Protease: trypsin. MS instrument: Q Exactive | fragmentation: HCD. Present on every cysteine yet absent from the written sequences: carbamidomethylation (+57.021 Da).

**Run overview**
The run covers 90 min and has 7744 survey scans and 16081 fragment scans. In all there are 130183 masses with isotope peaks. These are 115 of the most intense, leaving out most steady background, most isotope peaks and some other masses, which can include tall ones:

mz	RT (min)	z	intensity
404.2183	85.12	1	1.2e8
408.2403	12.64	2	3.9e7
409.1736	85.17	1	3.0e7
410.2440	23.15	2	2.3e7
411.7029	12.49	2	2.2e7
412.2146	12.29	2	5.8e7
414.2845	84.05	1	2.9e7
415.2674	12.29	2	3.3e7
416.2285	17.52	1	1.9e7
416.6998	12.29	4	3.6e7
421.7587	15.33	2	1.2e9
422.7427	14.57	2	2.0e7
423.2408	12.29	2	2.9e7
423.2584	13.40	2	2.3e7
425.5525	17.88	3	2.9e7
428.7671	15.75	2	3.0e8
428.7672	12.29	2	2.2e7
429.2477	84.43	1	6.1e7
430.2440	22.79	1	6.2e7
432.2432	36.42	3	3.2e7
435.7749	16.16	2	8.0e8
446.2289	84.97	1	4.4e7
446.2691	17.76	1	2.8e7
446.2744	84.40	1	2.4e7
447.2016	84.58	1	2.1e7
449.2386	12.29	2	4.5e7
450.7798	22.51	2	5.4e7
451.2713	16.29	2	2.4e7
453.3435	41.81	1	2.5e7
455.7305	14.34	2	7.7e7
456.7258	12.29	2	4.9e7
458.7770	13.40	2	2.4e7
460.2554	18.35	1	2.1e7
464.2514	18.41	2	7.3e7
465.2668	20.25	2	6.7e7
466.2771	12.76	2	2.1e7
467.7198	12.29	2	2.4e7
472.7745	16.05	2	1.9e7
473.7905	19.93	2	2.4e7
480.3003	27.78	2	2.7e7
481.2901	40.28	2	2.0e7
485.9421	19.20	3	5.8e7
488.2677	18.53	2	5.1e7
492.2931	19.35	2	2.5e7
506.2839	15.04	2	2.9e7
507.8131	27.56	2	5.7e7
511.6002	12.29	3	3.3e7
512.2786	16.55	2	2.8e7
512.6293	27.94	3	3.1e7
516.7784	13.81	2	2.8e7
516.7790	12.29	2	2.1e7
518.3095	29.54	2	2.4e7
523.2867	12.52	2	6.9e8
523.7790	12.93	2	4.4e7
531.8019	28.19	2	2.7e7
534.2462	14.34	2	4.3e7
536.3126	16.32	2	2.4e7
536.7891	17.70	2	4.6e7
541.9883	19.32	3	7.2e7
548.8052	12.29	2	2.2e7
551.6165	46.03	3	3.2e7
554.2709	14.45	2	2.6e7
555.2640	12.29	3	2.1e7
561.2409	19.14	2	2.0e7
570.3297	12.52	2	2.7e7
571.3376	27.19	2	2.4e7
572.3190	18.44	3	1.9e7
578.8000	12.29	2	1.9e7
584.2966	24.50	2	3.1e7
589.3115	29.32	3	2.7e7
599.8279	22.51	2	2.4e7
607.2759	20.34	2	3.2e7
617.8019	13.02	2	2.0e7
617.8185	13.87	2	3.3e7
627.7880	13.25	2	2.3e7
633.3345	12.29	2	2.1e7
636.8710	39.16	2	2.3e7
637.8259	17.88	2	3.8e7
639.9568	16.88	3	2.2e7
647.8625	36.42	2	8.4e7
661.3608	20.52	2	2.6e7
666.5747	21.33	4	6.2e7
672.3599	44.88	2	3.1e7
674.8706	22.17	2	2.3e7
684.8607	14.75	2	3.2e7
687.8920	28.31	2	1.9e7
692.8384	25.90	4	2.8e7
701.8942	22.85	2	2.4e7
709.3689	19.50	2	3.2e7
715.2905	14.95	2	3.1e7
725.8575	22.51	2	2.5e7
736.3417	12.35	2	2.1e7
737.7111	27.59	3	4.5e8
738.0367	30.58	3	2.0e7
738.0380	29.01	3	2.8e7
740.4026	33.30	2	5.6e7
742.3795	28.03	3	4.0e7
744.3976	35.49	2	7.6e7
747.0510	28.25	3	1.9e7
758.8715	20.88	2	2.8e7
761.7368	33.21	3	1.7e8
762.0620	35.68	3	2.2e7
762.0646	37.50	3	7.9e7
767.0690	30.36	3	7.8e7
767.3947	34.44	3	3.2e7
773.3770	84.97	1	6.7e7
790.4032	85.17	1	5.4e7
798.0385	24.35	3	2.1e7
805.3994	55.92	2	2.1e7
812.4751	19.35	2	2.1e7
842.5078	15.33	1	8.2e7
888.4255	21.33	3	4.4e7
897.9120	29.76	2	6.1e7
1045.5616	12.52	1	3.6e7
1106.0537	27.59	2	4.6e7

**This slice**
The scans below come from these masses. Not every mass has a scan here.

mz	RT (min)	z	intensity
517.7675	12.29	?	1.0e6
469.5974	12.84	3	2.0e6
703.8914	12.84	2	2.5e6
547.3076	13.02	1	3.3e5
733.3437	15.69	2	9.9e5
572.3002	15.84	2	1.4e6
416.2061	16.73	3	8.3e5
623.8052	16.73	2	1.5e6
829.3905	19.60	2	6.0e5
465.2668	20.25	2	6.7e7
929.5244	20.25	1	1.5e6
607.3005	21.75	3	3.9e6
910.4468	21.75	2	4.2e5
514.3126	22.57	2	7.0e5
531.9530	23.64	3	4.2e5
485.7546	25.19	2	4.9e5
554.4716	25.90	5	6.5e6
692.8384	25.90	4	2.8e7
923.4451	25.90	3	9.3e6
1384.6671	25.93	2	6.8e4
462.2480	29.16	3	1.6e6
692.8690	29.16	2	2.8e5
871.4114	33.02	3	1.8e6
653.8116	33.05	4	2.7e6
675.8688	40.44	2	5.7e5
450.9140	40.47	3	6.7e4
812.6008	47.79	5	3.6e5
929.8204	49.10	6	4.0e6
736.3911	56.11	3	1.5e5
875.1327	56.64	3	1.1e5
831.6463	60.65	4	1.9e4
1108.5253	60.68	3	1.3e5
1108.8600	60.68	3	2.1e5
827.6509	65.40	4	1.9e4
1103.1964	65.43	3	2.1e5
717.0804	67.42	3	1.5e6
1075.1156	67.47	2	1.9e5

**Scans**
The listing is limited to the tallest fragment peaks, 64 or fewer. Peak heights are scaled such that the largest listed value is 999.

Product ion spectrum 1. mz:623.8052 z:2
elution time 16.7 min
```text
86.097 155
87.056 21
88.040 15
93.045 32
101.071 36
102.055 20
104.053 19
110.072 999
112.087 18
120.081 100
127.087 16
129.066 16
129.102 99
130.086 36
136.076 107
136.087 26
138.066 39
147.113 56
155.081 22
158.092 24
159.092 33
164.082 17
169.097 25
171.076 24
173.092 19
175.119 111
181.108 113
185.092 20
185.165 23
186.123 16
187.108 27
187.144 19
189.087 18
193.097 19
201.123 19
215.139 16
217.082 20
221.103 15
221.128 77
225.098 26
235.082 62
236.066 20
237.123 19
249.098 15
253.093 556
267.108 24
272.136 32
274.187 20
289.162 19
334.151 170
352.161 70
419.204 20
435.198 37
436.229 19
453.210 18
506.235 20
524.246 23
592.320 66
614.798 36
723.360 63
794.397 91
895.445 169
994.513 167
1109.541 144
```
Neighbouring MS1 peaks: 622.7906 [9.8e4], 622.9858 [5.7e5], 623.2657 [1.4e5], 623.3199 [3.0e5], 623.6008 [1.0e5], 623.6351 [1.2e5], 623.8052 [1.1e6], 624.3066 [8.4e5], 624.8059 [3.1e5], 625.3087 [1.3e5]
Peak annotations: 87.056 imm N | 88.040 imm D | 104.053 imm M | 110.072 imm H | 112.087 imm R-NH3 | 120.081 imm F | 155.081 internal TA-H2O | 158.092 y1-NH3+ | 173.092 internal TA | 175.119 y1+ | 201.123 internal VT | 225.098 a2+ | 235.082 b2-H2O+ | 253.093 b2+ | 272.136 y2-NH3+ | 289.162 y2+ | 334.151 b3-H2O+ | 352.161 b3+ | 419.204 y3-NH3+ | 435.198 b4-H2O+ | 436.229 y3+ | 453.210 b4+ | 506.235 b5-H2O+ | 524.246 b5+ | 592.320 y5+ | 614.798 precursor-H2O++ | 723.360 y6+ | 794.397 y7+ | 895.445 y8+ | 994.513 y9+ | 1109.541 y10+
First choice: HDVTAMGVFNR
Conf.: 99%

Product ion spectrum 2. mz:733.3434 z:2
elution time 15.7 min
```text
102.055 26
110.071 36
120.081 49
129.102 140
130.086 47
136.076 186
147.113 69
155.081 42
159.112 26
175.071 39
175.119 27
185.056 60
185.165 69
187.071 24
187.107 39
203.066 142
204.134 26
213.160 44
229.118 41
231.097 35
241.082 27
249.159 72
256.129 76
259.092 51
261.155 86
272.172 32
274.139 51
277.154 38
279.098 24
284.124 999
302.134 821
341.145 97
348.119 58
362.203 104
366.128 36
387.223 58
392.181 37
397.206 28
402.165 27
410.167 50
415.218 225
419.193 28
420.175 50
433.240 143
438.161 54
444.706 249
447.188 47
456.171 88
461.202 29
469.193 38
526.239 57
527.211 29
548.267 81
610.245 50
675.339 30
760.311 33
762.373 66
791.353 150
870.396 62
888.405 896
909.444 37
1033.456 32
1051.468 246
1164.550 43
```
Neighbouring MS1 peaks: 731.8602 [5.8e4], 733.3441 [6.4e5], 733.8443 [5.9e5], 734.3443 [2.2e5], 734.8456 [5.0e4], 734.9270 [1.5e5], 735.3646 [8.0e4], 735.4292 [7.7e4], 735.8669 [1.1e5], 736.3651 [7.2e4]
Peak annotations: 102.055 imm E | 129.102 y1-H2O+ | 130.086 y1-NH3+ | 136.076 imm Y | 147.113 y1+ | 155.081 internal PG | 175.071 a2+ | 185.056 b2-H2O+ | 185.165 internal VI-CO | 187.071 internal GE | 187.107 y2-NH3+ | 203.066 b2+ | 204.134 y2+ | 213.160 internal VI | 249.159 internal IY-CO | 261.155 y3+ | 274.139 a3+ | 277.154 internal IY | 284.124 b3-H2O+ | 302.134 b3+ | 341.145 internal PGGE | 362.203 y4+ | 387.223 a4+ | 397.206 b4-H2O+ | 415.218 b4+ | 433.240 y5+ | 444.706 y10++ | 456.171 internal PGGED | 526.239 y11++ | 527.211 internal PGGEDA | 548.267 y6+ | 675.339 b6+ | 791.353 y9+ | 870.396 y10-H2O+ | 888.405 y10+ | 1033.456 b10+ | 1051.468 y11+ | 1164.550 y12+
First choice: DSVIYPGGEDATGGK
Conf.: 99%

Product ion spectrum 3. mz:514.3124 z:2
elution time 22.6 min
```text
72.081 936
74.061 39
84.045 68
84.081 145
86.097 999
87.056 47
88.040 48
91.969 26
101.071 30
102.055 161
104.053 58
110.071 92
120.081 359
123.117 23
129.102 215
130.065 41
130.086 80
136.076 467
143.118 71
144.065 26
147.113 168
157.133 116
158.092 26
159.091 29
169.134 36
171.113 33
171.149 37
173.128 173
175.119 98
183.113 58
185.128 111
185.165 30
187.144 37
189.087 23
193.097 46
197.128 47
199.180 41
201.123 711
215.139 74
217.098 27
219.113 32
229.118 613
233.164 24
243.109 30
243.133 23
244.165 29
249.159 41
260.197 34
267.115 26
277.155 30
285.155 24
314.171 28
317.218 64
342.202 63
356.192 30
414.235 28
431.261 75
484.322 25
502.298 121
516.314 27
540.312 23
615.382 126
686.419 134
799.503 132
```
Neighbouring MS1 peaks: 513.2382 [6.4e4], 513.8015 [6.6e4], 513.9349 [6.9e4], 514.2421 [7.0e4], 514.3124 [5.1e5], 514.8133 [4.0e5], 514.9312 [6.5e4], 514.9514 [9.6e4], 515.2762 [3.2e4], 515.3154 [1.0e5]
Peak annotations: 72.081 imm V | 84.045 imm E-H2O | 84.081 imm K-NH3 | 86.097 imm L/I | 87.056 imm N | 102.055 imm E | 129.102 y1-H2O+ | 130.086 y1-NH3+ | 143.118 internal GL-CO | 147.113 y1+ | 157.133 internal LA-CO | 171.113 internal GL | 185.128 internal LA | 201.123 a2+ | 215.139 internal EL-CO | 229.118 b2+ | 243.109 internal ANG | 243.133 internal EL | 260.197 y2+ | 285.155 internal NGL | 314.171 internal ELA | 317.218 y3+ | 342.202 b3+ | 356.192 internal LANG | 414.235 y4-NH3+ | 431.261 y4+ | 502.298 y5+ | 615.382 y6+ | 686.419 y7+ | 799.503 y8+
First choice: VELALANGLK
Conf.: 99%

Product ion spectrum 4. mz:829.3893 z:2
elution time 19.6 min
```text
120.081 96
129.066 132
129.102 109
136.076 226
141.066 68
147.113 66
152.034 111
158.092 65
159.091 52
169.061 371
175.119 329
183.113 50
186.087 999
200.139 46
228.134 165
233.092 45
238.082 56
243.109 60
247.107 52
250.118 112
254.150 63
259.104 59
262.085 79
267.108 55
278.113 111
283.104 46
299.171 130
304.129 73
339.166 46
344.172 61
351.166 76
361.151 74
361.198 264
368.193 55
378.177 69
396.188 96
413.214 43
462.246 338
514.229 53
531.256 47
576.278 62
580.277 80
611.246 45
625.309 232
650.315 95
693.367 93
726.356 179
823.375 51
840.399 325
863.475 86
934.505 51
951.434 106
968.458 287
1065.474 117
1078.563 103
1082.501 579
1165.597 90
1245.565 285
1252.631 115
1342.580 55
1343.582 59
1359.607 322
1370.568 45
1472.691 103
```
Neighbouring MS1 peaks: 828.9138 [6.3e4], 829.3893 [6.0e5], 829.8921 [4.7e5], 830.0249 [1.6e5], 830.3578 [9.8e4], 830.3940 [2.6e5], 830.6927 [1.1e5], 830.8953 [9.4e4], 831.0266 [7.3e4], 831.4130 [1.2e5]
Peak annotations: 136.076 imm Y | 158.092 a2+ | 159.091 imm W | 169.061 b2-NH3+ | 175.119 y1+ | 186.087 b2+ | 200.139 internal LN-CO | 228.134 internal LN | 243.109 internal NQ | 250.118 internal NY-CO | 278.113 internal NY | 299.171 b3+ | 344.172 y2-NH3+ | 361.198 y2+ | 396.188 b4-NH3+ | 413.214 b4+ | 462.246 y3+ | 576.278 b5+ | 625.309 y4+ | 726.356 y5+ | 823.375 y6-NH3+ | 840.399 y6+ | 951.434 y7-NH3+ | 968.458 y7+ | 1065.474 y8-NH3+ | 1082.501 y8+ | 1245.565 y9+ | 1342.580 y10-NH3+ | 1343.582 y10-NH3+ isotope | 1359.607 y10+ | 1472.691 y11+
First choice: GQLNYNQNTYTWR
Conf.: 99%

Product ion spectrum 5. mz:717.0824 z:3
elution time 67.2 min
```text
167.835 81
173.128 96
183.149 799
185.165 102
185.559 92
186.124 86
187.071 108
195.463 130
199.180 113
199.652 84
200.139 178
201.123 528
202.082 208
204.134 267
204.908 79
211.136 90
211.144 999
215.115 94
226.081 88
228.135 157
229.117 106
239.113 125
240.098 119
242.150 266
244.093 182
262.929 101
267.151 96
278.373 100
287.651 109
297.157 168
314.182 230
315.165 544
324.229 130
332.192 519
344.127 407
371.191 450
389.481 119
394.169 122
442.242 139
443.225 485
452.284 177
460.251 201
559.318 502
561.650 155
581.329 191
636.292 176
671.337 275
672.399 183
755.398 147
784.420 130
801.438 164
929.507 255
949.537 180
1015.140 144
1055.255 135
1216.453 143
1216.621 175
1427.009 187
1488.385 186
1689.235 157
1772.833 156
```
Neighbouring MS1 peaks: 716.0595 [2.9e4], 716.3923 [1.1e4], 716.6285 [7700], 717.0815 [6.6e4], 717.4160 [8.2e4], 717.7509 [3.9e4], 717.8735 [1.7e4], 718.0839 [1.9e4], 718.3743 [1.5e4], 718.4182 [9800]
Peak annotations: 173.128 a2+ | 186.124 y2-H2O+ | 201.123 b2+ | 204.134 y2+ | 297.157 b3-H2O+ | 314.182 y3-H2O+ | 315.165 b3+ | 324.229 internal ILP | 332.192 y3+ | 371.191 internal LQE | 442.242 y4-H2O+ | 443.225 y4-NH3+ | 452.284 internal PLLQ | 460.251 y4+ | 559.318 y5+ | 581.329 internal PLLQE | 671.337 b6+ | 672.399 y6+ | 784.420 b7+ | 801.438 y7+ | 929.507 y8+
First choice: ISNIQDILPLLQEIVQQGK
Conf.: 99%

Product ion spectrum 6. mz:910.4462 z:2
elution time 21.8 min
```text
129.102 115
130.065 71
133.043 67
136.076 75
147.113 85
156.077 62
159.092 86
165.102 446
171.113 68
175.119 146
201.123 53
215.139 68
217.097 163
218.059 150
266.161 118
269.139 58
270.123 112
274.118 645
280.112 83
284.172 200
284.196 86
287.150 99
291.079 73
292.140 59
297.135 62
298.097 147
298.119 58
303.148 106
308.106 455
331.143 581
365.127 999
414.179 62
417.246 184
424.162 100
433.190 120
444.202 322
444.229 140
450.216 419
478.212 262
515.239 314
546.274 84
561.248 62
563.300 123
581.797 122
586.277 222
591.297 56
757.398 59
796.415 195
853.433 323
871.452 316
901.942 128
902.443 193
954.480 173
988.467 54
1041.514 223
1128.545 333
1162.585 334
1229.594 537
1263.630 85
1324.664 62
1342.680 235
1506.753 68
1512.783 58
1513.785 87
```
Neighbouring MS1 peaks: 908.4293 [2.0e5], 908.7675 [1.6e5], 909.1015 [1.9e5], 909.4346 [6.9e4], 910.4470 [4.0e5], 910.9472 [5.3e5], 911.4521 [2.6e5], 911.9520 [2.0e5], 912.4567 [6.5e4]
Peak annotations: 129.102 y1-H2O+ | 133.043 imm C(cam) | 147.113 y1+ | 171.113 internal GL | 215.139 internal LT | 218.059 internal CG | 266.161 y2-H2O+ | 280.112 a2+ | 284.172 y2+ | 284.196 internal GLL | 298.097 internal CH | 308.106 b2+ | 331.143 internal CGL | 365.127 b3+ | 444.202 y3+ | 444.229 internal CGLL | 450.216 a4+ | 478.212 b4+ | 515.239 y4+ | 563.300 a5+ | 586.277 y5+ | 591.297 b5+ | 796.415 y7+ | 853.433 y8+ | 954.480 y9+ | 1041.514 y10+ | 1128.545 y11+ | 1229.594 y12+ | 1324.664 y13-H2O+ | 1342.680 y13+ | 1512.783 y15+ | 1513.785 y15+ isotope
First choice: FCGLLTSSTGPLAACHK
Conf.: 99%

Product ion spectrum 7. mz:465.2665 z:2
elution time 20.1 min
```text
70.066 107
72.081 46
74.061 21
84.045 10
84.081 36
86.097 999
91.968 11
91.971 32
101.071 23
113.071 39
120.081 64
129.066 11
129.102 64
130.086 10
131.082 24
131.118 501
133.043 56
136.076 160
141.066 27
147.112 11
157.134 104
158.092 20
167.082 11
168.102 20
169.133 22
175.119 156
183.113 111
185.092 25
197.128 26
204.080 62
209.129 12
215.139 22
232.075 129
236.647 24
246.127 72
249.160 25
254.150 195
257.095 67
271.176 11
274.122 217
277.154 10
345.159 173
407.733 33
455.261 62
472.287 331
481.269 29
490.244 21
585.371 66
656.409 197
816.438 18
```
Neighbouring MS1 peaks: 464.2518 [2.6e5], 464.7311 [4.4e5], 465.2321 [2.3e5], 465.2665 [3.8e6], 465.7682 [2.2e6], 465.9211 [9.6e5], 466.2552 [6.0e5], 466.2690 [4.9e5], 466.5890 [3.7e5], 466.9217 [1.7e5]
Peak annotations: 70.066 imm P | 86.097 imm L/I | 133.043 imm C(cam) | 158.092 y1-NH3+ | 167.082 internal PS-H2O | 175.119 y1+ | 185.092 internal PS | 204.080 internal CA-CO | 232.075 internal CA | 236.647 y4++ | 246.127 a2+ | 271.176 y2-NH3+ | 274.122 b2+ | 345.159 b3+ | 455.261 y4-NH3+ | 472.287 y4+ | 585.371 y5+ | 656.409 y6+ | 816.438 y7+
First choice: LCAIPSLR
Conf.: 99%

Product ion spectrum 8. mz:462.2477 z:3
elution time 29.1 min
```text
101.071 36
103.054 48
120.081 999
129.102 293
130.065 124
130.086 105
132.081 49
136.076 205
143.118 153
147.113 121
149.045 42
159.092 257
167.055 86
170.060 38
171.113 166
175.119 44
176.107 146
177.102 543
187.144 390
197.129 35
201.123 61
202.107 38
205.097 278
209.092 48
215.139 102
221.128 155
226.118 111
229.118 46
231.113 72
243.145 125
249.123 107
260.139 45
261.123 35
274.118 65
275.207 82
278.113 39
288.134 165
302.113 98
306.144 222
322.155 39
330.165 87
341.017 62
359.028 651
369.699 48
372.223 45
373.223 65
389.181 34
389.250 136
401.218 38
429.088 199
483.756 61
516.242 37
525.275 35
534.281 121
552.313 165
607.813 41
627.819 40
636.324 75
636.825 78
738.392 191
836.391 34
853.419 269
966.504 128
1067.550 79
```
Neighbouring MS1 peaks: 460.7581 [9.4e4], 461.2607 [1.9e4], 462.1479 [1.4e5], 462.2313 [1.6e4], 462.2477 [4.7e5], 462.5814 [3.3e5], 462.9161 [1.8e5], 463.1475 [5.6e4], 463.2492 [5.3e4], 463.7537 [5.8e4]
Peak annotations: 120.081 imm F | 129.102 y1-H2O+ | 130.086 y1-NH3+ | 136.076 imm Y | 143.118 a2+ | 147.113 y1+ | 159.092 imm W | 171.113 b2+ | 177.102 internal GF-CO | 187.144 internal TL-CO | 197.129 internal TL-H2O | 201.123 internal LD-CO | 205.097 internal GF | 215.139 internal TL | 221.128 internal FT-CO | 229.118 internal LD | 231.113 internal FT-H2O | 243.145 internal NK | 249.123 internal FT | 274.118 internal DW-CO | 275.207 y2+ | 278.113 internal YN | 288.134 internal GFT-H2O | 302.113 internal DW | 306.144 internal GFT | 330.165 internal TLD | 369.699 y5++ | 372.223 y3-NH3+ | 389.250 y3+ | 401.218 b4-H2O+ | 483.756 y7++ | 516.242 internal TLDW | 525.275 y8-H2O++ | 534.281 y8++ | 552.313 y4+ | 607.813 y9++ | 636.324 y10++ | 636.825 y10++ isotope | 738.392 y5+ | 836.391 y6-NH3+ | 853.419 y6+ | 966.504 y7+ | 1067.550 y8+
First choice: LGFTLDWYNKK
Conf.: 99%

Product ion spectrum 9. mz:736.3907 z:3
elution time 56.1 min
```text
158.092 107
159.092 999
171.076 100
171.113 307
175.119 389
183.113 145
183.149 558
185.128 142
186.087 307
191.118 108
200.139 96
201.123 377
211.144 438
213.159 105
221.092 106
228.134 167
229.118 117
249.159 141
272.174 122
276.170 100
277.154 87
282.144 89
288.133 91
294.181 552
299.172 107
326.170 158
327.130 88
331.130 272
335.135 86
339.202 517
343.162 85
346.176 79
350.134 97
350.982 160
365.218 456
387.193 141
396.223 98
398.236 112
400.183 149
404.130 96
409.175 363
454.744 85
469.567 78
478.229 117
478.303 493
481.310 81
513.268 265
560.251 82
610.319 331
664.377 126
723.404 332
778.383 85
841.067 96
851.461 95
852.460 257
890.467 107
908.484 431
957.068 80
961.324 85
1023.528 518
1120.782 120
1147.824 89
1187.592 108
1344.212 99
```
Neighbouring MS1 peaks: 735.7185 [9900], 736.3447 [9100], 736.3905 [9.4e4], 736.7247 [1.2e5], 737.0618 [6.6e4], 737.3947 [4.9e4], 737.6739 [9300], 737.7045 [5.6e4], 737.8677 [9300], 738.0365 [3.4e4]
Peak annotations: -
First choice: none found

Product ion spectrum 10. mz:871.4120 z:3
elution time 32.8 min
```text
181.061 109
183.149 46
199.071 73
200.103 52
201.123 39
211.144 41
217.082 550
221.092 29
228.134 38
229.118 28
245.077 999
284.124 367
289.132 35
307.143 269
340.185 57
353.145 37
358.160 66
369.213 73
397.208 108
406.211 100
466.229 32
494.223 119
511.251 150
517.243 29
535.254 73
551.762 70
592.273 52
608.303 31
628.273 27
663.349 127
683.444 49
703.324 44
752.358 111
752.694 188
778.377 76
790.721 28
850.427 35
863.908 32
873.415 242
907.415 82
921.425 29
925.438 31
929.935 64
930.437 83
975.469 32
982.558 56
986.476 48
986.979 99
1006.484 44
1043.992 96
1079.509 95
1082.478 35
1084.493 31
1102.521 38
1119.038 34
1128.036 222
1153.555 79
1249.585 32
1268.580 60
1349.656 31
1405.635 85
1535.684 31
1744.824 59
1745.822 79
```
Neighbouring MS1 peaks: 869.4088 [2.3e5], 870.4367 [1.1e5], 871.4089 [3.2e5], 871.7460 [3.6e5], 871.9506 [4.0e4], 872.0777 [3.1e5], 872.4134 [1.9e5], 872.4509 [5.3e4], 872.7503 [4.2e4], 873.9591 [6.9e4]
Peak annotations: 183.149 internal LP-CO | 201.123 internal DL-CO | 211.144 internal LP | 217.082 a2+ | 228.134 internal LN | 229.118 internal DL | 245.077 b2+ | 284.124 internal PAD | 289.132 y2-H2O+ | 307.143 y2+ | 340.185 internal ELP | 358.160 b3+ | 397.208 internal LPAD | 406.211 y3+ | 511.251 internal PADLN | 517.243 y4-H2O+ | 535.254 y4+ | 592.273 internal PLEHD | 608.303 internal PADLNP | 663.349 y5+ | 703.324 y11++ | 752.358 y19+++ | 752.694 y19+++ isotope | 778.377 y6+ | 863.908 y14-H2O++ | 907.415 y7+ | 921.425 y15-NH3++ | 929.935 y15++ | 930.437 y15++ isotope | 986.476 y16++ | 986.979 y16++ isotope | 1006.484 y8+ | 1043.992 y17++ | 1079.509 y18++ | 1119.038 y19-H2O++ | 1128.036 y19++ | 1153.555 y9+ | 1268.580 y10+ | 1405.635 y11+ | 1744.824 y14+ | 1745.822 y14+ isotope
First choice: DELPADLNPLEHDFVEDKEVCK
Conf.: 99%

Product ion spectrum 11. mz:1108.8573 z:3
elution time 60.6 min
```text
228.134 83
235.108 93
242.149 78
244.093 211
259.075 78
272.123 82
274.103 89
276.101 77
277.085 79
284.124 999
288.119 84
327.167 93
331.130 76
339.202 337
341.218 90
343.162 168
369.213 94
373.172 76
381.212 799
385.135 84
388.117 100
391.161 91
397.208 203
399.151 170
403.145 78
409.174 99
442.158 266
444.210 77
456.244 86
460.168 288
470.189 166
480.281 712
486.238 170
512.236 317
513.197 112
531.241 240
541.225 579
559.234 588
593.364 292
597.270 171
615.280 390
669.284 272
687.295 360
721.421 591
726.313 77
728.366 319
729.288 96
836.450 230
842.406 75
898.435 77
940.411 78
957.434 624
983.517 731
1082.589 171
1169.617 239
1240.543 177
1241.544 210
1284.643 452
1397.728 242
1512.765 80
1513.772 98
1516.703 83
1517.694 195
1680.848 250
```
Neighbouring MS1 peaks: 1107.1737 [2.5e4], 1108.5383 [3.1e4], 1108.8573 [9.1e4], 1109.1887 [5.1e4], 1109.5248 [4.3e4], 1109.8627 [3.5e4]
Peak annotations: 228.134 internal VQ | 235.108 internal YA | 242.149 internal IQ | 244.093 internal DGA | 259.075 internal M[+15.9949]E-H2O | 272.123 internal DGV | 274.103 internal TDG | 276.101 internal QM[+15.9949] | 277.085 internal M[+15.9949]E | 284.124 internal DPA | 288.119 b3+ | 339.202 internal QPI | 341.218 internal GAIV | 373.172 internal TDGV | 381.212 y3+ | 385.135 b4-H2O+ | 391.161 internal FDGA | 397.208 internal PADI | 399.151 internal N[+0.9840]DPA | 403.145 b4+ | 442.158 b5-H2O+ | 460.168 b5+ | 480.281 y4+ | 486.238 internal PIQM[+15.9949] | 512.236 internal PADID | 531.241 a6+ | 541.225 b6-H2O+ | 559.234 b6+ | 593.364 y5+ | 615.280 internal PIQM[+15.9949]E | 669.284 b7-H2O+ | 687.295 b7+ | 721.421 y7+ | 728.366 internal PIQM[+15.9949]EI | 836.450 y8+ | 898.435 y17++ | 983.517 y9+ | 1082.589 y10+ | 1169.617 y11+ | 1284.643 y12+ | 1397.728 y13+ | 1512.765 y14+ | 1513.772 y14+ isotope | 1680.848 y16+
First choice: DATDGVQPIQM[+15.9949]EIN[+0.9840]DPADIDSVFDGAIVYAK
Conf.: 45%
Next best: DATDGVQPIQM[+15.9949]EINDPADIDSVFDGAIVYAK via the M+1 peak (30%); DATDGVQPIQ[+0.9840]M[+15.9949]EINDPADIDSVFDGAIVYAK (15%)
The 1 Da shift has two readings: isotope or deamidation.

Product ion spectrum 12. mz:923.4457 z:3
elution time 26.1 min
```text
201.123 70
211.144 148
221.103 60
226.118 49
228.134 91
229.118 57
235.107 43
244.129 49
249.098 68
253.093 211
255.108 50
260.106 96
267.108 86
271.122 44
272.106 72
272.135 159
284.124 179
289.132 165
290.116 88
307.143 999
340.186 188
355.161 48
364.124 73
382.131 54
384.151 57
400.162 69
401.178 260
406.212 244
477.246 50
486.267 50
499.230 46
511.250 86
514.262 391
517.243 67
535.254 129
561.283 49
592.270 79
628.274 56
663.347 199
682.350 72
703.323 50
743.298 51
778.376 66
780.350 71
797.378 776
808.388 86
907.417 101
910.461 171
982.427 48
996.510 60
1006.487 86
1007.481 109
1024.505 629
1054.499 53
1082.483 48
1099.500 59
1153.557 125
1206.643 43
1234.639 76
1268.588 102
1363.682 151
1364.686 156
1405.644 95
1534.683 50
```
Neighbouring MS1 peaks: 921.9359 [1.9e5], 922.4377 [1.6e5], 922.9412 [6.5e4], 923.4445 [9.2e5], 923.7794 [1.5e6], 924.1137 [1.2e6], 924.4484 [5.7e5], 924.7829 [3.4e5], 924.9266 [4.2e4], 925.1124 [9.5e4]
Compared with scan 10, this peptide measures about 156.10 Da heavier. Shared peaks include that scan's y5+, y6+, y7+, y8+, y9+, y10+, y11+ and y11++. Moved by the same mass: scan 10's b2+ to 401.178 (b3+ here), b3+ to 514.262 (b4+ here).
Peak annotations: 201.123 internal DL-CO | 211.144 internal LP | 228.134 internal LN | 229.118 internal DL | 244.129 internal DK | 249.098 internal EH-H2O | 253.093 internal HD | 255.108 b2-NH3+ | 260.106 internal VC | 267.108 internal EH | 272.135 b2+ | 284.124 internal PAD | 289.132 y2-H2O+ | 290.116 y2-NH3+ | 307.143 y2+ | 340.186 internal ELP | 384.151 b3-NH3+ | 400.162 internal HDF | 401.178 b3+ | 406.212 y3+ | 477.246 internal PLEH | 486.267 a4+ | 499.230 internal HDFV | 511.250 internal PADLN | 514.262 b4+ | 517.243 y4-H2O+ | 535.254 y4+ | 561.283 b10++ | 592.270 internal PLEHD | 663.347 y5+ | 682.350 b6+ | 703.323 y11++ | 778.376 y6+ | 780.350 b7-NH3+ | 797.378 b7+ | 808.388 b14++ | 907.417 y7+ | 910.461 b8+ | 996.510 a9+ | 1006.487 y8+ | 1007.481 b9-NH3+ | 1024.505 b9+ | 1153.557 y9+ | 1206.643 a11+ | 1234.639 b11+ | 1268.588 y10+ | 1363.682 b12+ | 1364.686 b12+ isotope | 1405.644 y11+ | 1534.683 y12+
First choice: RDELPADLNPLEHDFVEDKEVCK
Conf.: 99%

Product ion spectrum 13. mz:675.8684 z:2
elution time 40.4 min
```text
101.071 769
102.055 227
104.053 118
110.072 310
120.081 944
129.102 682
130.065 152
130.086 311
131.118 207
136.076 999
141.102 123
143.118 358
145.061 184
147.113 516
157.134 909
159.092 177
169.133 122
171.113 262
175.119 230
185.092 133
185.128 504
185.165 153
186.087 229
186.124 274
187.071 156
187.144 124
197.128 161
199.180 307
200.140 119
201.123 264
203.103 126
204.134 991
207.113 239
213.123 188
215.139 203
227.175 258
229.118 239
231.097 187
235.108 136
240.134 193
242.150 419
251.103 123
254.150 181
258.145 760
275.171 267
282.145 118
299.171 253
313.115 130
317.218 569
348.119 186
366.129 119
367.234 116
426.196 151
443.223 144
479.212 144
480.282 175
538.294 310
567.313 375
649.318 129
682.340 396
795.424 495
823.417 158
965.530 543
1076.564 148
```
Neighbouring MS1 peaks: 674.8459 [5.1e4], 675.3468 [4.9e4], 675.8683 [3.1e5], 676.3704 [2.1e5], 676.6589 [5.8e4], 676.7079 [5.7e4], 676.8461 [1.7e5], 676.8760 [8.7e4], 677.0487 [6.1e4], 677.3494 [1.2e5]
Peak annotations: 101.071 imm Q | 129.102 y1-H2O+ | 130.086 y1-NH3+ | 136.076 imm Y | 145.061 b2+ | 147.113 y1+ | 186.124 y2-H2O+ | 204.134 y2+ | 240.134 b3-H2O+ | 258.145 b3+ | 299.171 internal GLQ | 317.218 y3+ | 348.119 internal DSY-H2O | 366.129 internal DSY | 426.196 b5-NH3+ | 443.223 b5+ | 479.212 internal IDSY | 480.282 y4+ | 538.294 b6-H2O+ | 567.313 y5+ | 682.340 y6+ | 795.424 y7+ | 965.530 y9+ | 1076.564 y10-NH3+
First choice: SGLQGIIDSYIGK
Conf.: 99%

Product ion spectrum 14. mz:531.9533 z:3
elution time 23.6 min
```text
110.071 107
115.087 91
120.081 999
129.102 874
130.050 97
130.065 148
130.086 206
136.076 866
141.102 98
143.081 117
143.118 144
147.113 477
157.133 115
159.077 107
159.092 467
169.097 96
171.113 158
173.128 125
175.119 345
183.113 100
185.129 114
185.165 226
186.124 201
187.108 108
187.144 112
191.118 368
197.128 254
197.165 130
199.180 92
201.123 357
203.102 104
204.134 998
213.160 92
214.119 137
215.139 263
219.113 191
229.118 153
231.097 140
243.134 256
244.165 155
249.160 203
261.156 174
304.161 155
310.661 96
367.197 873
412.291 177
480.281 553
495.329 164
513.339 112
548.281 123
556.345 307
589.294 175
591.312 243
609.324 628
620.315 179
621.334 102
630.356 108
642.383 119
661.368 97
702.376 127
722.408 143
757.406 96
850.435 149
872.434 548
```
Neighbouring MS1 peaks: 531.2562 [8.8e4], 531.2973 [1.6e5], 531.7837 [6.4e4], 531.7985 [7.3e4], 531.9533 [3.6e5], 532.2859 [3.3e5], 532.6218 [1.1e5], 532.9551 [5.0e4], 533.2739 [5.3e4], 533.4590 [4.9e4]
Peak annotations: 129.102 y1-H2O+ | 130.086 y1-NH3+ | 136.076 imm Y | 141.102 b3-H2O++ | 143.118 internal IG-CO | 147.113 y1+ | 171.113 internal IG | 186.124 y2-H2O+ | 187.108 y2-NH3+ | 187.144 internal LT-CO | 197.128 internal LT-H2O | 201.123 internal DL-CO | 203.102 internal TE-CO | 204.134 y2+ | 215.139 internal LT | 229.118 internal DL | 231.097 internal TE | 243.134 internal LE | 367.197 y3+ | 412.291 b4+ | 480.281 y4+ | 495.329 b5-H2O+ | 513.339 b5+ | 591.312 y5-H2O+ | 609.324 y5+ | 642.383 b6+ | 722.408 y6+ | 757.406 b7+ | 872.434 b8+
First choice: KIGLTEDDLELYGK
Conf.: 99%

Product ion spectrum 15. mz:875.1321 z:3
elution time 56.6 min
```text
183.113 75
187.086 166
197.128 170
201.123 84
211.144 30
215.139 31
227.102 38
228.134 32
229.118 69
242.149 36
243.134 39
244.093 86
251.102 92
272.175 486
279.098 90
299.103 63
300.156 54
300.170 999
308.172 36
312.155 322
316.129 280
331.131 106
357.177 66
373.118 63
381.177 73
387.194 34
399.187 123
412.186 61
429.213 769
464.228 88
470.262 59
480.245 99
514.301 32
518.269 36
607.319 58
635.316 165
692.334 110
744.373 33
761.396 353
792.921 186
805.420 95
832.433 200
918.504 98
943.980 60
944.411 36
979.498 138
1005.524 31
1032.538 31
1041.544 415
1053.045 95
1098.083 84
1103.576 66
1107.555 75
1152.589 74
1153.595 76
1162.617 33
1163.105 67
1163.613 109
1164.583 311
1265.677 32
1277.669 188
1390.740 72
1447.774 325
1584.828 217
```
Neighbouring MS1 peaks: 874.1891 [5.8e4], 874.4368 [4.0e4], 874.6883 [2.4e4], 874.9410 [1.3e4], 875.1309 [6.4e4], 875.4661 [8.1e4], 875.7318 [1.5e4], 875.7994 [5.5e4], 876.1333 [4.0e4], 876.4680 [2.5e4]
Peak annotations: 197.128 internal PV | 211.144 internal IP | 215.139 internal EI-CO | 242.149 internal AIG | 243.134 internal EI | 272.175 a2+ | 300.170 b2+ | 308.172 internal HGL | 312.155 internal PVD | 316.129 internal WE | 399.187 internal PVDS | 429.213 b3+ | 635.316 internal PVDSVH | 744.373 y7-NH3+ | 761.396 y7+ | 792.921 y15++ | 832.433 y8+ | 979.498 y9+ | 1032.538 y20-H2O++ | 1041.544 y20++ | 1098.083 y21++ | 1107.555 y10+ | 1153.595 y22-H2O++ | 1162.617 y22++ | 1164.583 y11+ | 1277.669 y12+ | 1390.740 y13+ | 1447.774 y14+ | 1584.828 y15+
First choice: IWEIPVDSVHGLLGQFAPAIGM[+15.9949]TR
Conf.: 95%

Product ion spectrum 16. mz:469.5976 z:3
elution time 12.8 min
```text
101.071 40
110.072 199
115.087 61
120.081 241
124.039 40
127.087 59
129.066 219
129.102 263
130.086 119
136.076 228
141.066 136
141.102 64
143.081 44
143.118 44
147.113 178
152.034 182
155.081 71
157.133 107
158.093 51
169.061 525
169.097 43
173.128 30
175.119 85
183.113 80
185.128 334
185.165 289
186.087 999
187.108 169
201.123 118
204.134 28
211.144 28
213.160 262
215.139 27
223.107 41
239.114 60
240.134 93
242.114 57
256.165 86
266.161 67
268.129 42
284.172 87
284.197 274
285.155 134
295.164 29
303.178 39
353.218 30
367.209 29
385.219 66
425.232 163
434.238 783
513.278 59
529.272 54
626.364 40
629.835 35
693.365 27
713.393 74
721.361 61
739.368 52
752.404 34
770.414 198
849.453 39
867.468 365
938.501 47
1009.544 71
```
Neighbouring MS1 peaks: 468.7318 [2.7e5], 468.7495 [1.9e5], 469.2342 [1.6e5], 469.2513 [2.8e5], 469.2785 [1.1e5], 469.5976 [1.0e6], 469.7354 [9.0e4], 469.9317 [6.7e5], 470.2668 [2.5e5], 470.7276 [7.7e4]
Peak annotations: 101.071 imm Q | 110.072 imm H | 115.087 internal AA-CO | 127.087 internal PG-CO | 129.102 y1-H2O+ | 130.086 y1-NH3+ | 141.102 internal AP-CO | 143.081 internal AA | 147.113 y1+ | 155.081 internal PG | 157.133 internal LA-CO | 158.093 a2+ | 169.061 b2-NH3+ | 169.097 internal AP | 173.128 internal SI-CO | 183.113 internal SI-H2O | 185.128 internal LA | 185.165 internal VL-CO | 186.087 b2+ | 201.123 internal SI | 213.160 internal VL | 239.114 internal TH | 240.134 internal AAP | 242.114 internal PGS | 256.165 internal LAA | 266.161 y2-H2O+ | 268.129 b3-NH3+ | 284.172 y2+ | 284.197 internal VLA | 285.155 b3+ | 353.218 internal LAAP | 367.209 y3-H2O+ | 385.219 y3+ | 425.232 y8-H2O++ | 434.238 y8++ | 513.278 y4+ | 626.364 y5+ | 713.393 y6+ | 752.404 y7-H2O+ | 770.414 y7+ | 849.453 y8-H2O+ | 867.468 y8+ | 938.501 y9+ | 1009.544 y10+
First choice: GQVLAAPGSIQTHK
Conf.: 99%

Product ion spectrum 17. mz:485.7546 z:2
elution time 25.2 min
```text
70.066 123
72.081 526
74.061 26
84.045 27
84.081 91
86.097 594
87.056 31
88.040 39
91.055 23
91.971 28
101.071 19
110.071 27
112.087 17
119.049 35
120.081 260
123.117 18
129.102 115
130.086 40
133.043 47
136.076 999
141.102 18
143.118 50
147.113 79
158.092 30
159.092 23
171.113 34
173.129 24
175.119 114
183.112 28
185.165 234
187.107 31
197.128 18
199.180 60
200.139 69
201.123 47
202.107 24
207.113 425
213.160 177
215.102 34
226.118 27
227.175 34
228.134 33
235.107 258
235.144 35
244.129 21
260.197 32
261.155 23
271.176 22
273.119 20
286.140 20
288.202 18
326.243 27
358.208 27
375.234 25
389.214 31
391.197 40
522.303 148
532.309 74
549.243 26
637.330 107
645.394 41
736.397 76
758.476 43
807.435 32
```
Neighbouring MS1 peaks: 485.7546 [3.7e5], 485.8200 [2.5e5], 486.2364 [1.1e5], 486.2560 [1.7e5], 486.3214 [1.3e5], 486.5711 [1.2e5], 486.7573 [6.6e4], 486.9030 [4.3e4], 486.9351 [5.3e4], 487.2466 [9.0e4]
Peak annotations: -
First choice: no peptide assigned

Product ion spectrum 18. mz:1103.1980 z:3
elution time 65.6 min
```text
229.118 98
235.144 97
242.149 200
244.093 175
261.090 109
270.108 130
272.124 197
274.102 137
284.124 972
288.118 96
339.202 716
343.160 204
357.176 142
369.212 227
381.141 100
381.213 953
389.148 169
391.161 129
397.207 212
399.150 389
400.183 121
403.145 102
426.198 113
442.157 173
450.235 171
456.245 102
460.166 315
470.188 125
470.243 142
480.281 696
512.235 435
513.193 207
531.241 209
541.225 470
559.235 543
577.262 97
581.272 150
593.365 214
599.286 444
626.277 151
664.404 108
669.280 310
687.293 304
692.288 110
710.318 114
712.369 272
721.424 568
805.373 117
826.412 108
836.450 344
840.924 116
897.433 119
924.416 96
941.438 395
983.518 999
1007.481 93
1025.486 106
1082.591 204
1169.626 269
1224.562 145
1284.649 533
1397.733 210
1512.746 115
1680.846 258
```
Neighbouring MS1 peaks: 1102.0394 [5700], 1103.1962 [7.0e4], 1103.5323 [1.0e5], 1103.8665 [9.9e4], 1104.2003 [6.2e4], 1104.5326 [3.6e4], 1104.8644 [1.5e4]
Peak annotations: 229.118 internal DI | 242.149 internal IQ | 244.093 internal DGA | 261.090 internal ME | 270.108 b3-H2O+ | 272.124 internal DGV | 274.102 internal TDG | 284.124 internal DPA | 288.118 b3+ | 339.202 internal QPI | 343.160 internal IND | 357.176 internal EIN | 381.213 y3+ | 389.148 internal QME | 391.161 internal FDGA | 397.207 internal PADI | 399.150 internal DPAD | 400.183 internal DGVQ | 403.145 b4+ | 442.157 b5-H2O+ | 460.166 b5+ | 470.243 internal PIQM | 480.281 y4+ | 512.235 internal PADID | 531.241 a6+ | 541.225 b6-H2O+ | 559.235 b6+ | 593.365 y5+ | 599.286 internal PIQME | 664.404 y6+ | 669.280 b7-H2O+ | 687.293 b7+ | 712.369 internal PIQMEI | 721.424 y7+ | 836.450 y8+ | 840.924 y16++ | 897.433 b9+ | 983.518 y9+ | 1007.481 b10-H2O+ | 1025.486 b10+ | 1082.591 y10+ | 1169.626 y11+ | 1284.649 y12+ | 1397.733 y13+ | 1512.746 y14+ | 1680.846 y16+
First choice: DATDGVQPIQMEINDPADIDSVFDGAIVYAK
Conf.: 99%

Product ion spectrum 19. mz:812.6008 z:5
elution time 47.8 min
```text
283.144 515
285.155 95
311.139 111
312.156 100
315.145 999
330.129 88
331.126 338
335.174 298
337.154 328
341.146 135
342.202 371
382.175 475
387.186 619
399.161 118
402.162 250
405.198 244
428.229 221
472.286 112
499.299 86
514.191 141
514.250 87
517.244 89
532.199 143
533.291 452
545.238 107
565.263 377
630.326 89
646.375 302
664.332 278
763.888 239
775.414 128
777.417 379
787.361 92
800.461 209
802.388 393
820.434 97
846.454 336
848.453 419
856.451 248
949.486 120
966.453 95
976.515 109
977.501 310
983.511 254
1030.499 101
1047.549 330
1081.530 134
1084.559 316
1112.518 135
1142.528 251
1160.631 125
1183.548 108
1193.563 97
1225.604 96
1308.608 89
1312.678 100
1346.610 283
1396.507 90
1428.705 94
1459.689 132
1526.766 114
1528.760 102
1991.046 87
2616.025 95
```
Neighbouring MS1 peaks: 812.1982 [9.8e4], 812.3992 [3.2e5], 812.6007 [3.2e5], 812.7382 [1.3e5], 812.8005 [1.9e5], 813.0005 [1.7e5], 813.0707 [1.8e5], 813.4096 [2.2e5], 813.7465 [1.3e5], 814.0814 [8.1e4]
Peak annotations: 285.155 internal GGGI | 315.145 internal GWA | 330.129 internal VDD | 341.146 internal PQD | 382.175 b3+ | 387.186 y3-H2O+ | 405.198 y3+ | 428.229 internal IGWA | 514.250 b8++ | 517.244 a4+ | 533.291 y4+ | 545.238 b4+ | 646.375 y5+ | 763.888 y13++ | 775.414 y6+ | 802.388 b6+ | 820.434 y14++ | 846.454 y7+ | 977.501 y17++ | 983.511 y8+ | 1084.559 y9+ | 1142.528 b9+ | 1312.678 y11+ | 1346.610 b11+ | 1459.689 b12+ | 1526.766 y13+
First choice: YAFYTRPQDGFIDTGSGGGIGWALVDDITHAEIKEEK via the M+2 peak
Conf.: 99%

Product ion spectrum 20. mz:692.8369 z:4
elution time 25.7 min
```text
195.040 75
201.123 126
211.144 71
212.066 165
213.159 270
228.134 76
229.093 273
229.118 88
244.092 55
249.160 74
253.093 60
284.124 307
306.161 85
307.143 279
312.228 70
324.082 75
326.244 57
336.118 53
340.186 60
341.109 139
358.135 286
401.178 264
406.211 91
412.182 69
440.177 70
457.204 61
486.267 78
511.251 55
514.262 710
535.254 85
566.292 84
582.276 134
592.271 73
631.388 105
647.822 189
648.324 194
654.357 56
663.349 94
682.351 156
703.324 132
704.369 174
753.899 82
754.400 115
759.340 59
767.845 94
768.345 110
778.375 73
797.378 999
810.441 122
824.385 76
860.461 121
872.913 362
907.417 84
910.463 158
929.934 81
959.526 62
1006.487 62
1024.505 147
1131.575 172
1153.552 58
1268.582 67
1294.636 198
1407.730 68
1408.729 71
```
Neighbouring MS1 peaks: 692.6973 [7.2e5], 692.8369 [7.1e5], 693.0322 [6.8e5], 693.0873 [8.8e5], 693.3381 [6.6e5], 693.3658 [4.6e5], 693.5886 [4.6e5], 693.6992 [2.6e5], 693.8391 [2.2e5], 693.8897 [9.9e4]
Same neutral mass as scan 12, in a different charge state and at about the same time. The peaks in common include that scan's y4+, y5+, y6+, y7+, y8+, y9+, y10+ and y11++.
Peak annotations: 201.123 internal DL-CO | 211.144 internal LP | 228.134 internal LN | 229.118 internal DL | 253.093 internal HD | 284.124 internal PAD | 306.161 b5++ | 307.143 y2+ | 340.186 internal ELP | 401.178 b3+ | 406.211 y3+ | 486.267 a4+ | 511.251 internal PADLN | 514.262 b4+ | 535.254 y4+ | 582.276 y14+++ | 592.271 internal PLEHD | 654.357 a6+ | 663.349 y5+ | 682.351 b6+ | 703.324 y11++ | 767.845 y12++ | 768.345 y12++ isotope | 778.375 y6+ | 797.378 b7+ | 824.385 y13++ | 872.913 y14++ | 907.417 y7+ | 910.463 b8+ | 929.934 y15++ | 1006.487 y8+ | 1024.505 b9+ | 1153.552 y9+ | 1268.582 y10+
First choice: RDELPADLNPLEHDFVEDKEVCK
Conf.: 99%

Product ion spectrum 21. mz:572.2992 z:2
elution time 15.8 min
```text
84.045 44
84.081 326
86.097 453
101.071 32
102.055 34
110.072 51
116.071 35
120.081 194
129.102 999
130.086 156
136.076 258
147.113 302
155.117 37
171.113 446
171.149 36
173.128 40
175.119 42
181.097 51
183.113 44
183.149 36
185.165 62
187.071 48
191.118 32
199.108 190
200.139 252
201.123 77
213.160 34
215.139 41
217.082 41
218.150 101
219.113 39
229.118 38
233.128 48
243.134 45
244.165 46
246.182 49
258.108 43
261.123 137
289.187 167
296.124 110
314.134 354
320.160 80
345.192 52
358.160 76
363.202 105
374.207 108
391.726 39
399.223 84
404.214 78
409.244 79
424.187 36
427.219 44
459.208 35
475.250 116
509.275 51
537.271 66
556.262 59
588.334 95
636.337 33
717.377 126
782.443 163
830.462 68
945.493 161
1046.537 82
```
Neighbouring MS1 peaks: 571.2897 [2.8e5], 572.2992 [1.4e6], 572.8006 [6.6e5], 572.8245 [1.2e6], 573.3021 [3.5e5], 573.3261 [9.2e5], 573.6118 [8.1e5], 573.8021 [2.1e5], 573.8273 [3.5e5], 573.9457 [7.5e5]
Peak annotations: 84.045 imm E-H2O | 84.081 imm K-NH3 | 86.097 imm L/I | 102.055 imm E | 129.102 y1-H2O+ | 130.086 y1-NH3+ | 147.113 y1+ | 171.113 a2+ | 181.097 b2-H2O+ | 187.071 internal AD | 199.108 b2+ | 200.139 y2-H2O+ | 201.123 y2-NH3+ | 215.139 internal IE-CO | 217.082 internal TD | 218.150 y2+ | 229.118 internal DI | 243.134 internal IE | 258.108 internal ADA | 289.187 y3+ | 296.124 b3-H2O+ | 314.134 b3+ | 358.160 internal DIE | 399.223 a4+ | 404.214 y4+ | 427.219 b4+ | 459.208 internal TDIE | 475.250 y5+ | 556.262 b5+ | 588.334 y6+ | 717.377 y7+ | 830.462 y8+ | 945.493 y9+ | 1046.537 y10+
First choice: PTDIEIADAAK
Conf.: 99%

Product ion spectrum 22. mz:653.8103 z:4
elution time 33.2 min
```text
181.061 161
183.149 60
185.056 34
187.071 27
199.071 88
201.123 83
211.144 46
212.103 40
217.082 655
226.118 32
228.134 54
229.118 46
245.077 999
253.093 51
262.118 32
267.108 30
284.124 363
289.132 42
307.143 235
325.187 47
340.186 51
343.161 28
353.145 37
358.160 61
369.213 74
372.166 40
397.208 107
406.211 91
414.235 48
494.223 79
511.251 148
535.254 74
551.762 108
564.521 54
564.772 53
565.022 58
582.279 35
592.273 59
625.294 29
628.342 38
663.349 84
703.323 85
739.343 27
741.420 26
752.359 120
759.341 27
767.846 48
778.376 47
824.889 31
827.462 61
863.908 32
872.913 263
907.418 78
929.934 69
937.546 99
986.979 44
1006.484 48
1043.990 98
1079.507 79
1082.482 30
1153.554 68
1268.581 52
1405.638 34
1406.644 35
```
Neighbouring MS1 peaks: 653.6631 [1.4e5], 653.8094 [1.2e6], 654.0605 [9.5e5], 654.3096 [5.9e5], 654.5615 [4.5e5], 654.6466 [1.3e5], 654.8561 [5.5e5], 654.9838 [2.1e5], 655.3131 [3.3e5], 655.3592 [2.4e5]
Same neutral mass as scan 10, in a different charge state and at about the same time. Recurring here: scan 10's y9+, y10+, y11+, y11++, y15++, y17++, y18++ and y19+++.
Peak annotations: 183.149 internal LP-CO | 187.071 internal AD | 201.123 internal DL-CO | 211.144 internal LP | 212.103 internal NP | 217.082 a2+ | 228.134 internal LN | 229.118 internal DL | 245.077 b2+ | 253.093 internal HD | 267.108 internal EH | 284.124 internal PAD | 289.132 y2-H2O+ | 307.143 y2+ | 325.187 internal LNP | 340.186 internal ELP | 343.161 internal DLN | 358.160 b3+ | 397.208 internal LPAD | 406.211 y3+ | 511.251 internal PADLN | 535.254 y4+ | 564.521 y19++++ | 564.772 y19++++ isotope | 565.022 y19++++ 2nd isotope | 582.279 y14+++ | 592.273 internal PLEHD | 663.349 y5+ | 703.323 y11++ | 739.343 internal PLEHDF | 752.359 y19+++ | 767.846 y12++ | 778.376 y6+ | 863.908 y14-H2O++ | 872.913 y14++ | 907.418 y7+ | 929.934 y15++ | 1006.484 y8+ | 1043.990 y17++ | 1079.507 y18++ | 1153.554 y9+ | 1268.581 y10+ | 1405.638 y11+ | 1406.644 y11+ isotope
First choice: DELPADLNPLEHDFVEDKEVCK
Conf.: 99%

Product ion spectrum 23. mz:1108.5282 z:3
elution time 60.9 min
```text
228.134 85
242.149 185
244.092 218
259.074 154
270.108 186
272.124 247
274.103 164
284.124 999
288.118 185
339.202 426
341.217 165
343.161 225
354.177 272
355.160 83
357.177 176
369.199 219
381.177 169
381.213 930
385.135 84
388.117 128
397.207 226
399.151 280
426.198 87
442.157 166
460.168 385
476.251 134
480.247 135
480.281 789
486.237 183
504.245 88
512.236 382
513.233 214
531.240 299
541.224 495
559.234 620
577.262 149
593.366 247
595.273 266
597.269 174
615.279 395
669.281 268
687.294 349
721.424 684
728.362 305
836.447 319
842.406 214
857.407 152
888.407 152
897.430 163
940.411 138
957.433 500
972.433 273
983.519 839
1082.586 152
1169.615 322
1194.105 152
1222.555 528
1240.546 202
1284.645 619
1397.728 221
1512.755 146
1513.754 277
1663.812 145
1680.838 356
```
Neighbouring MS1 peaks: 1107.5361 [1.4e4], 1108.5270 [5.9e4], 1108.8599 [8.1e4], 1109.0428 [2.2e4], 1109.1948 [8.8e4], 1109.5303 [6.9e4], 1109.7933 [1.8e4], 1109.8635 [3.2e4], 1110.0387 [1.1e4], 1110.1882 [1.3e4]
Compared with scan 18, the neutral mass is about 15.99 Da heavier. Shared peaks include that scan's y8+, y9+, y10+, y11+, y12+, y13+, y14+ and y16+.
Peak annotations: 228.134 internal VQ | 242.149 internal IQ | 244.092 internal DGA | 270.108 b3-H2O+ | 272.124 internal DGV | 274.103 internal TDG | 284.124 internal DPA | 288.118 b3+ | 339.202 internal QPI | 341.217 internal GAIV | 343.161 internal IND | 357.177 internal EIN | 381.213 y3+ | 385.135 b4-H2O+ | 397.207 internal PADI | 399.151 internal DPAD | 442.157 b5-H2O+ | 460.168 b5+ | 480.281 y4+ | 486.237 internal PIQM[+15.9949] | 512.236 internal PADID | 531.240 a6+ | 541.224 b6-H2O+ | 559.234 b6+ | 593.366 y5+ | 615.279 internal PIQM[+15.9949]E | 669.281 b7-H2O+ | 687.294 b7+ | 721.424 y7+ | 728.362 internal PIQM[+15.9949]EI | 836.447 y8+ | 897.430 b9+ | 983.519 y9+ | 1082.586 y10+ | 1169.615 y11+ | 1284.645 y12+ | 1397.728 y13+ | 1512.755 y14+ | 1663.812 y16-NH3+ | 1680.838 y16+
First choice: DATDGVQPIQM[+15.9949]EINDPADIDSVFDGAIVYAK
Conf.: 99%

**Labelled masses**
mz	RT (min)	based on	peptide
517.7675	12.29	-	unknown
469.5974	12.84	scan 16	GQVLAAPGSIQTHK
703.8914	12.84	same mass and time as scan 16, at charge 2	GQVLAAPGSIQTHK
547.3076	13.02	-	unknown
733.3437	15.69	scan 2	DSVIYPGGEDATGGK
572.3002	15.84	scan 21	PTDIEIADAAK
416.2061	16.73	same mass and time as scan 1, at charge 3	HDVTAMGVFNR
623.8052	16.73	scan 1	HDVTAMGVFNR
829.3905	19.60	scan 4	GQLNYNQNTYTWR
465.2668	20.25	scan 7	LCAIPSLR
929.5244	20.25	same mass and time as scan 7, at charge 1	LCAIPSLR
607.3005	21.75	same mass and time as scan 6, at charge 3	FCGLLTSSTGPLAACHK
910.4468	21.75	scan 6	FCGLLTSSTGPLAACHK
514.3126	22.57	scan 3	VELALANGLK
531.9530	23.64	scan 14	KIGLTEDDLELYGK
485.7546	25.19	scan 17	unknown
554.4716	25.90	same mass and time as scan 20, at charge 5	RDELPADLNPLEHDFVEDKEVCK
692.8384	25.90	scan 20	RDELPADLNPLEHDFVEDKEVCK
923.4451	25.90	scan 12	RDELPADLNPLEHDFVEDKEVCK
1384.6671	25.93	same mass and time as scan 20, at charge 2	RDELPADLNPLEHDFVEDKEVCK
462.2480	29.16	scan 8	LGFTLDWYNKK
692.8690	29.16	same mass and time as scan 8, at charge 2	LGFTLDWYNKK
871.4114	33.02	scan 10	DELPADLNPLEHDFVEDKEVCK
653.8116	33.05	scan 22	DELPADLNPLEHDFVEDKEVCK
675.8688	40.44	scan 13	SGLQGIIDSYIGK
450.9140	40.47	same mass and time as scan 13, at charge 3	SGLQGIIDSYIGK
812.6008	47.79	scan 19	YAFYTRPQDGFIDTGSGGGIGWALVDDITHAEIKEEK via the M+2 peak
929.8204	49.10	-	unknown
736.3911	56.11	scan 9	unknown
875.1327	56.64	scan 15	IWEIPVDSVHGLLGQFAPAIGM[+15.9949]TR
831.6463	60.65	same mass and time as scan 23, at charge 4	DATDGVQPIQM[+15.9949]EINDPADIDSVFDGAIVYAK
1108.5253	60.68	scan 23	DATDGVQPIQM[+15.9949]EINDPADIDSVFDGAIVYAK
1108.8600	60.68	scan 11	DATDGVQPIQM[+15.9949]EIN[+0.9840]DPADIDSVFDGAIVYAK (uncertain)
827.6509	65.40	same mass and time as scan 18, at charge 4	DATDGVQPIQMEINDPADIDSVFDGAIVYAK
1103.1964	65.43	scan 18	DATDGVQPIQMEINDPADIDSVFDGAIVYAK
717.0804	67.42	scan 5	ISNIQDILPLLQEIVQQGK
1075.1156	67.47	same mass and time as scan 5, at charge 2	ISNIQDILPLLQEIVQQGK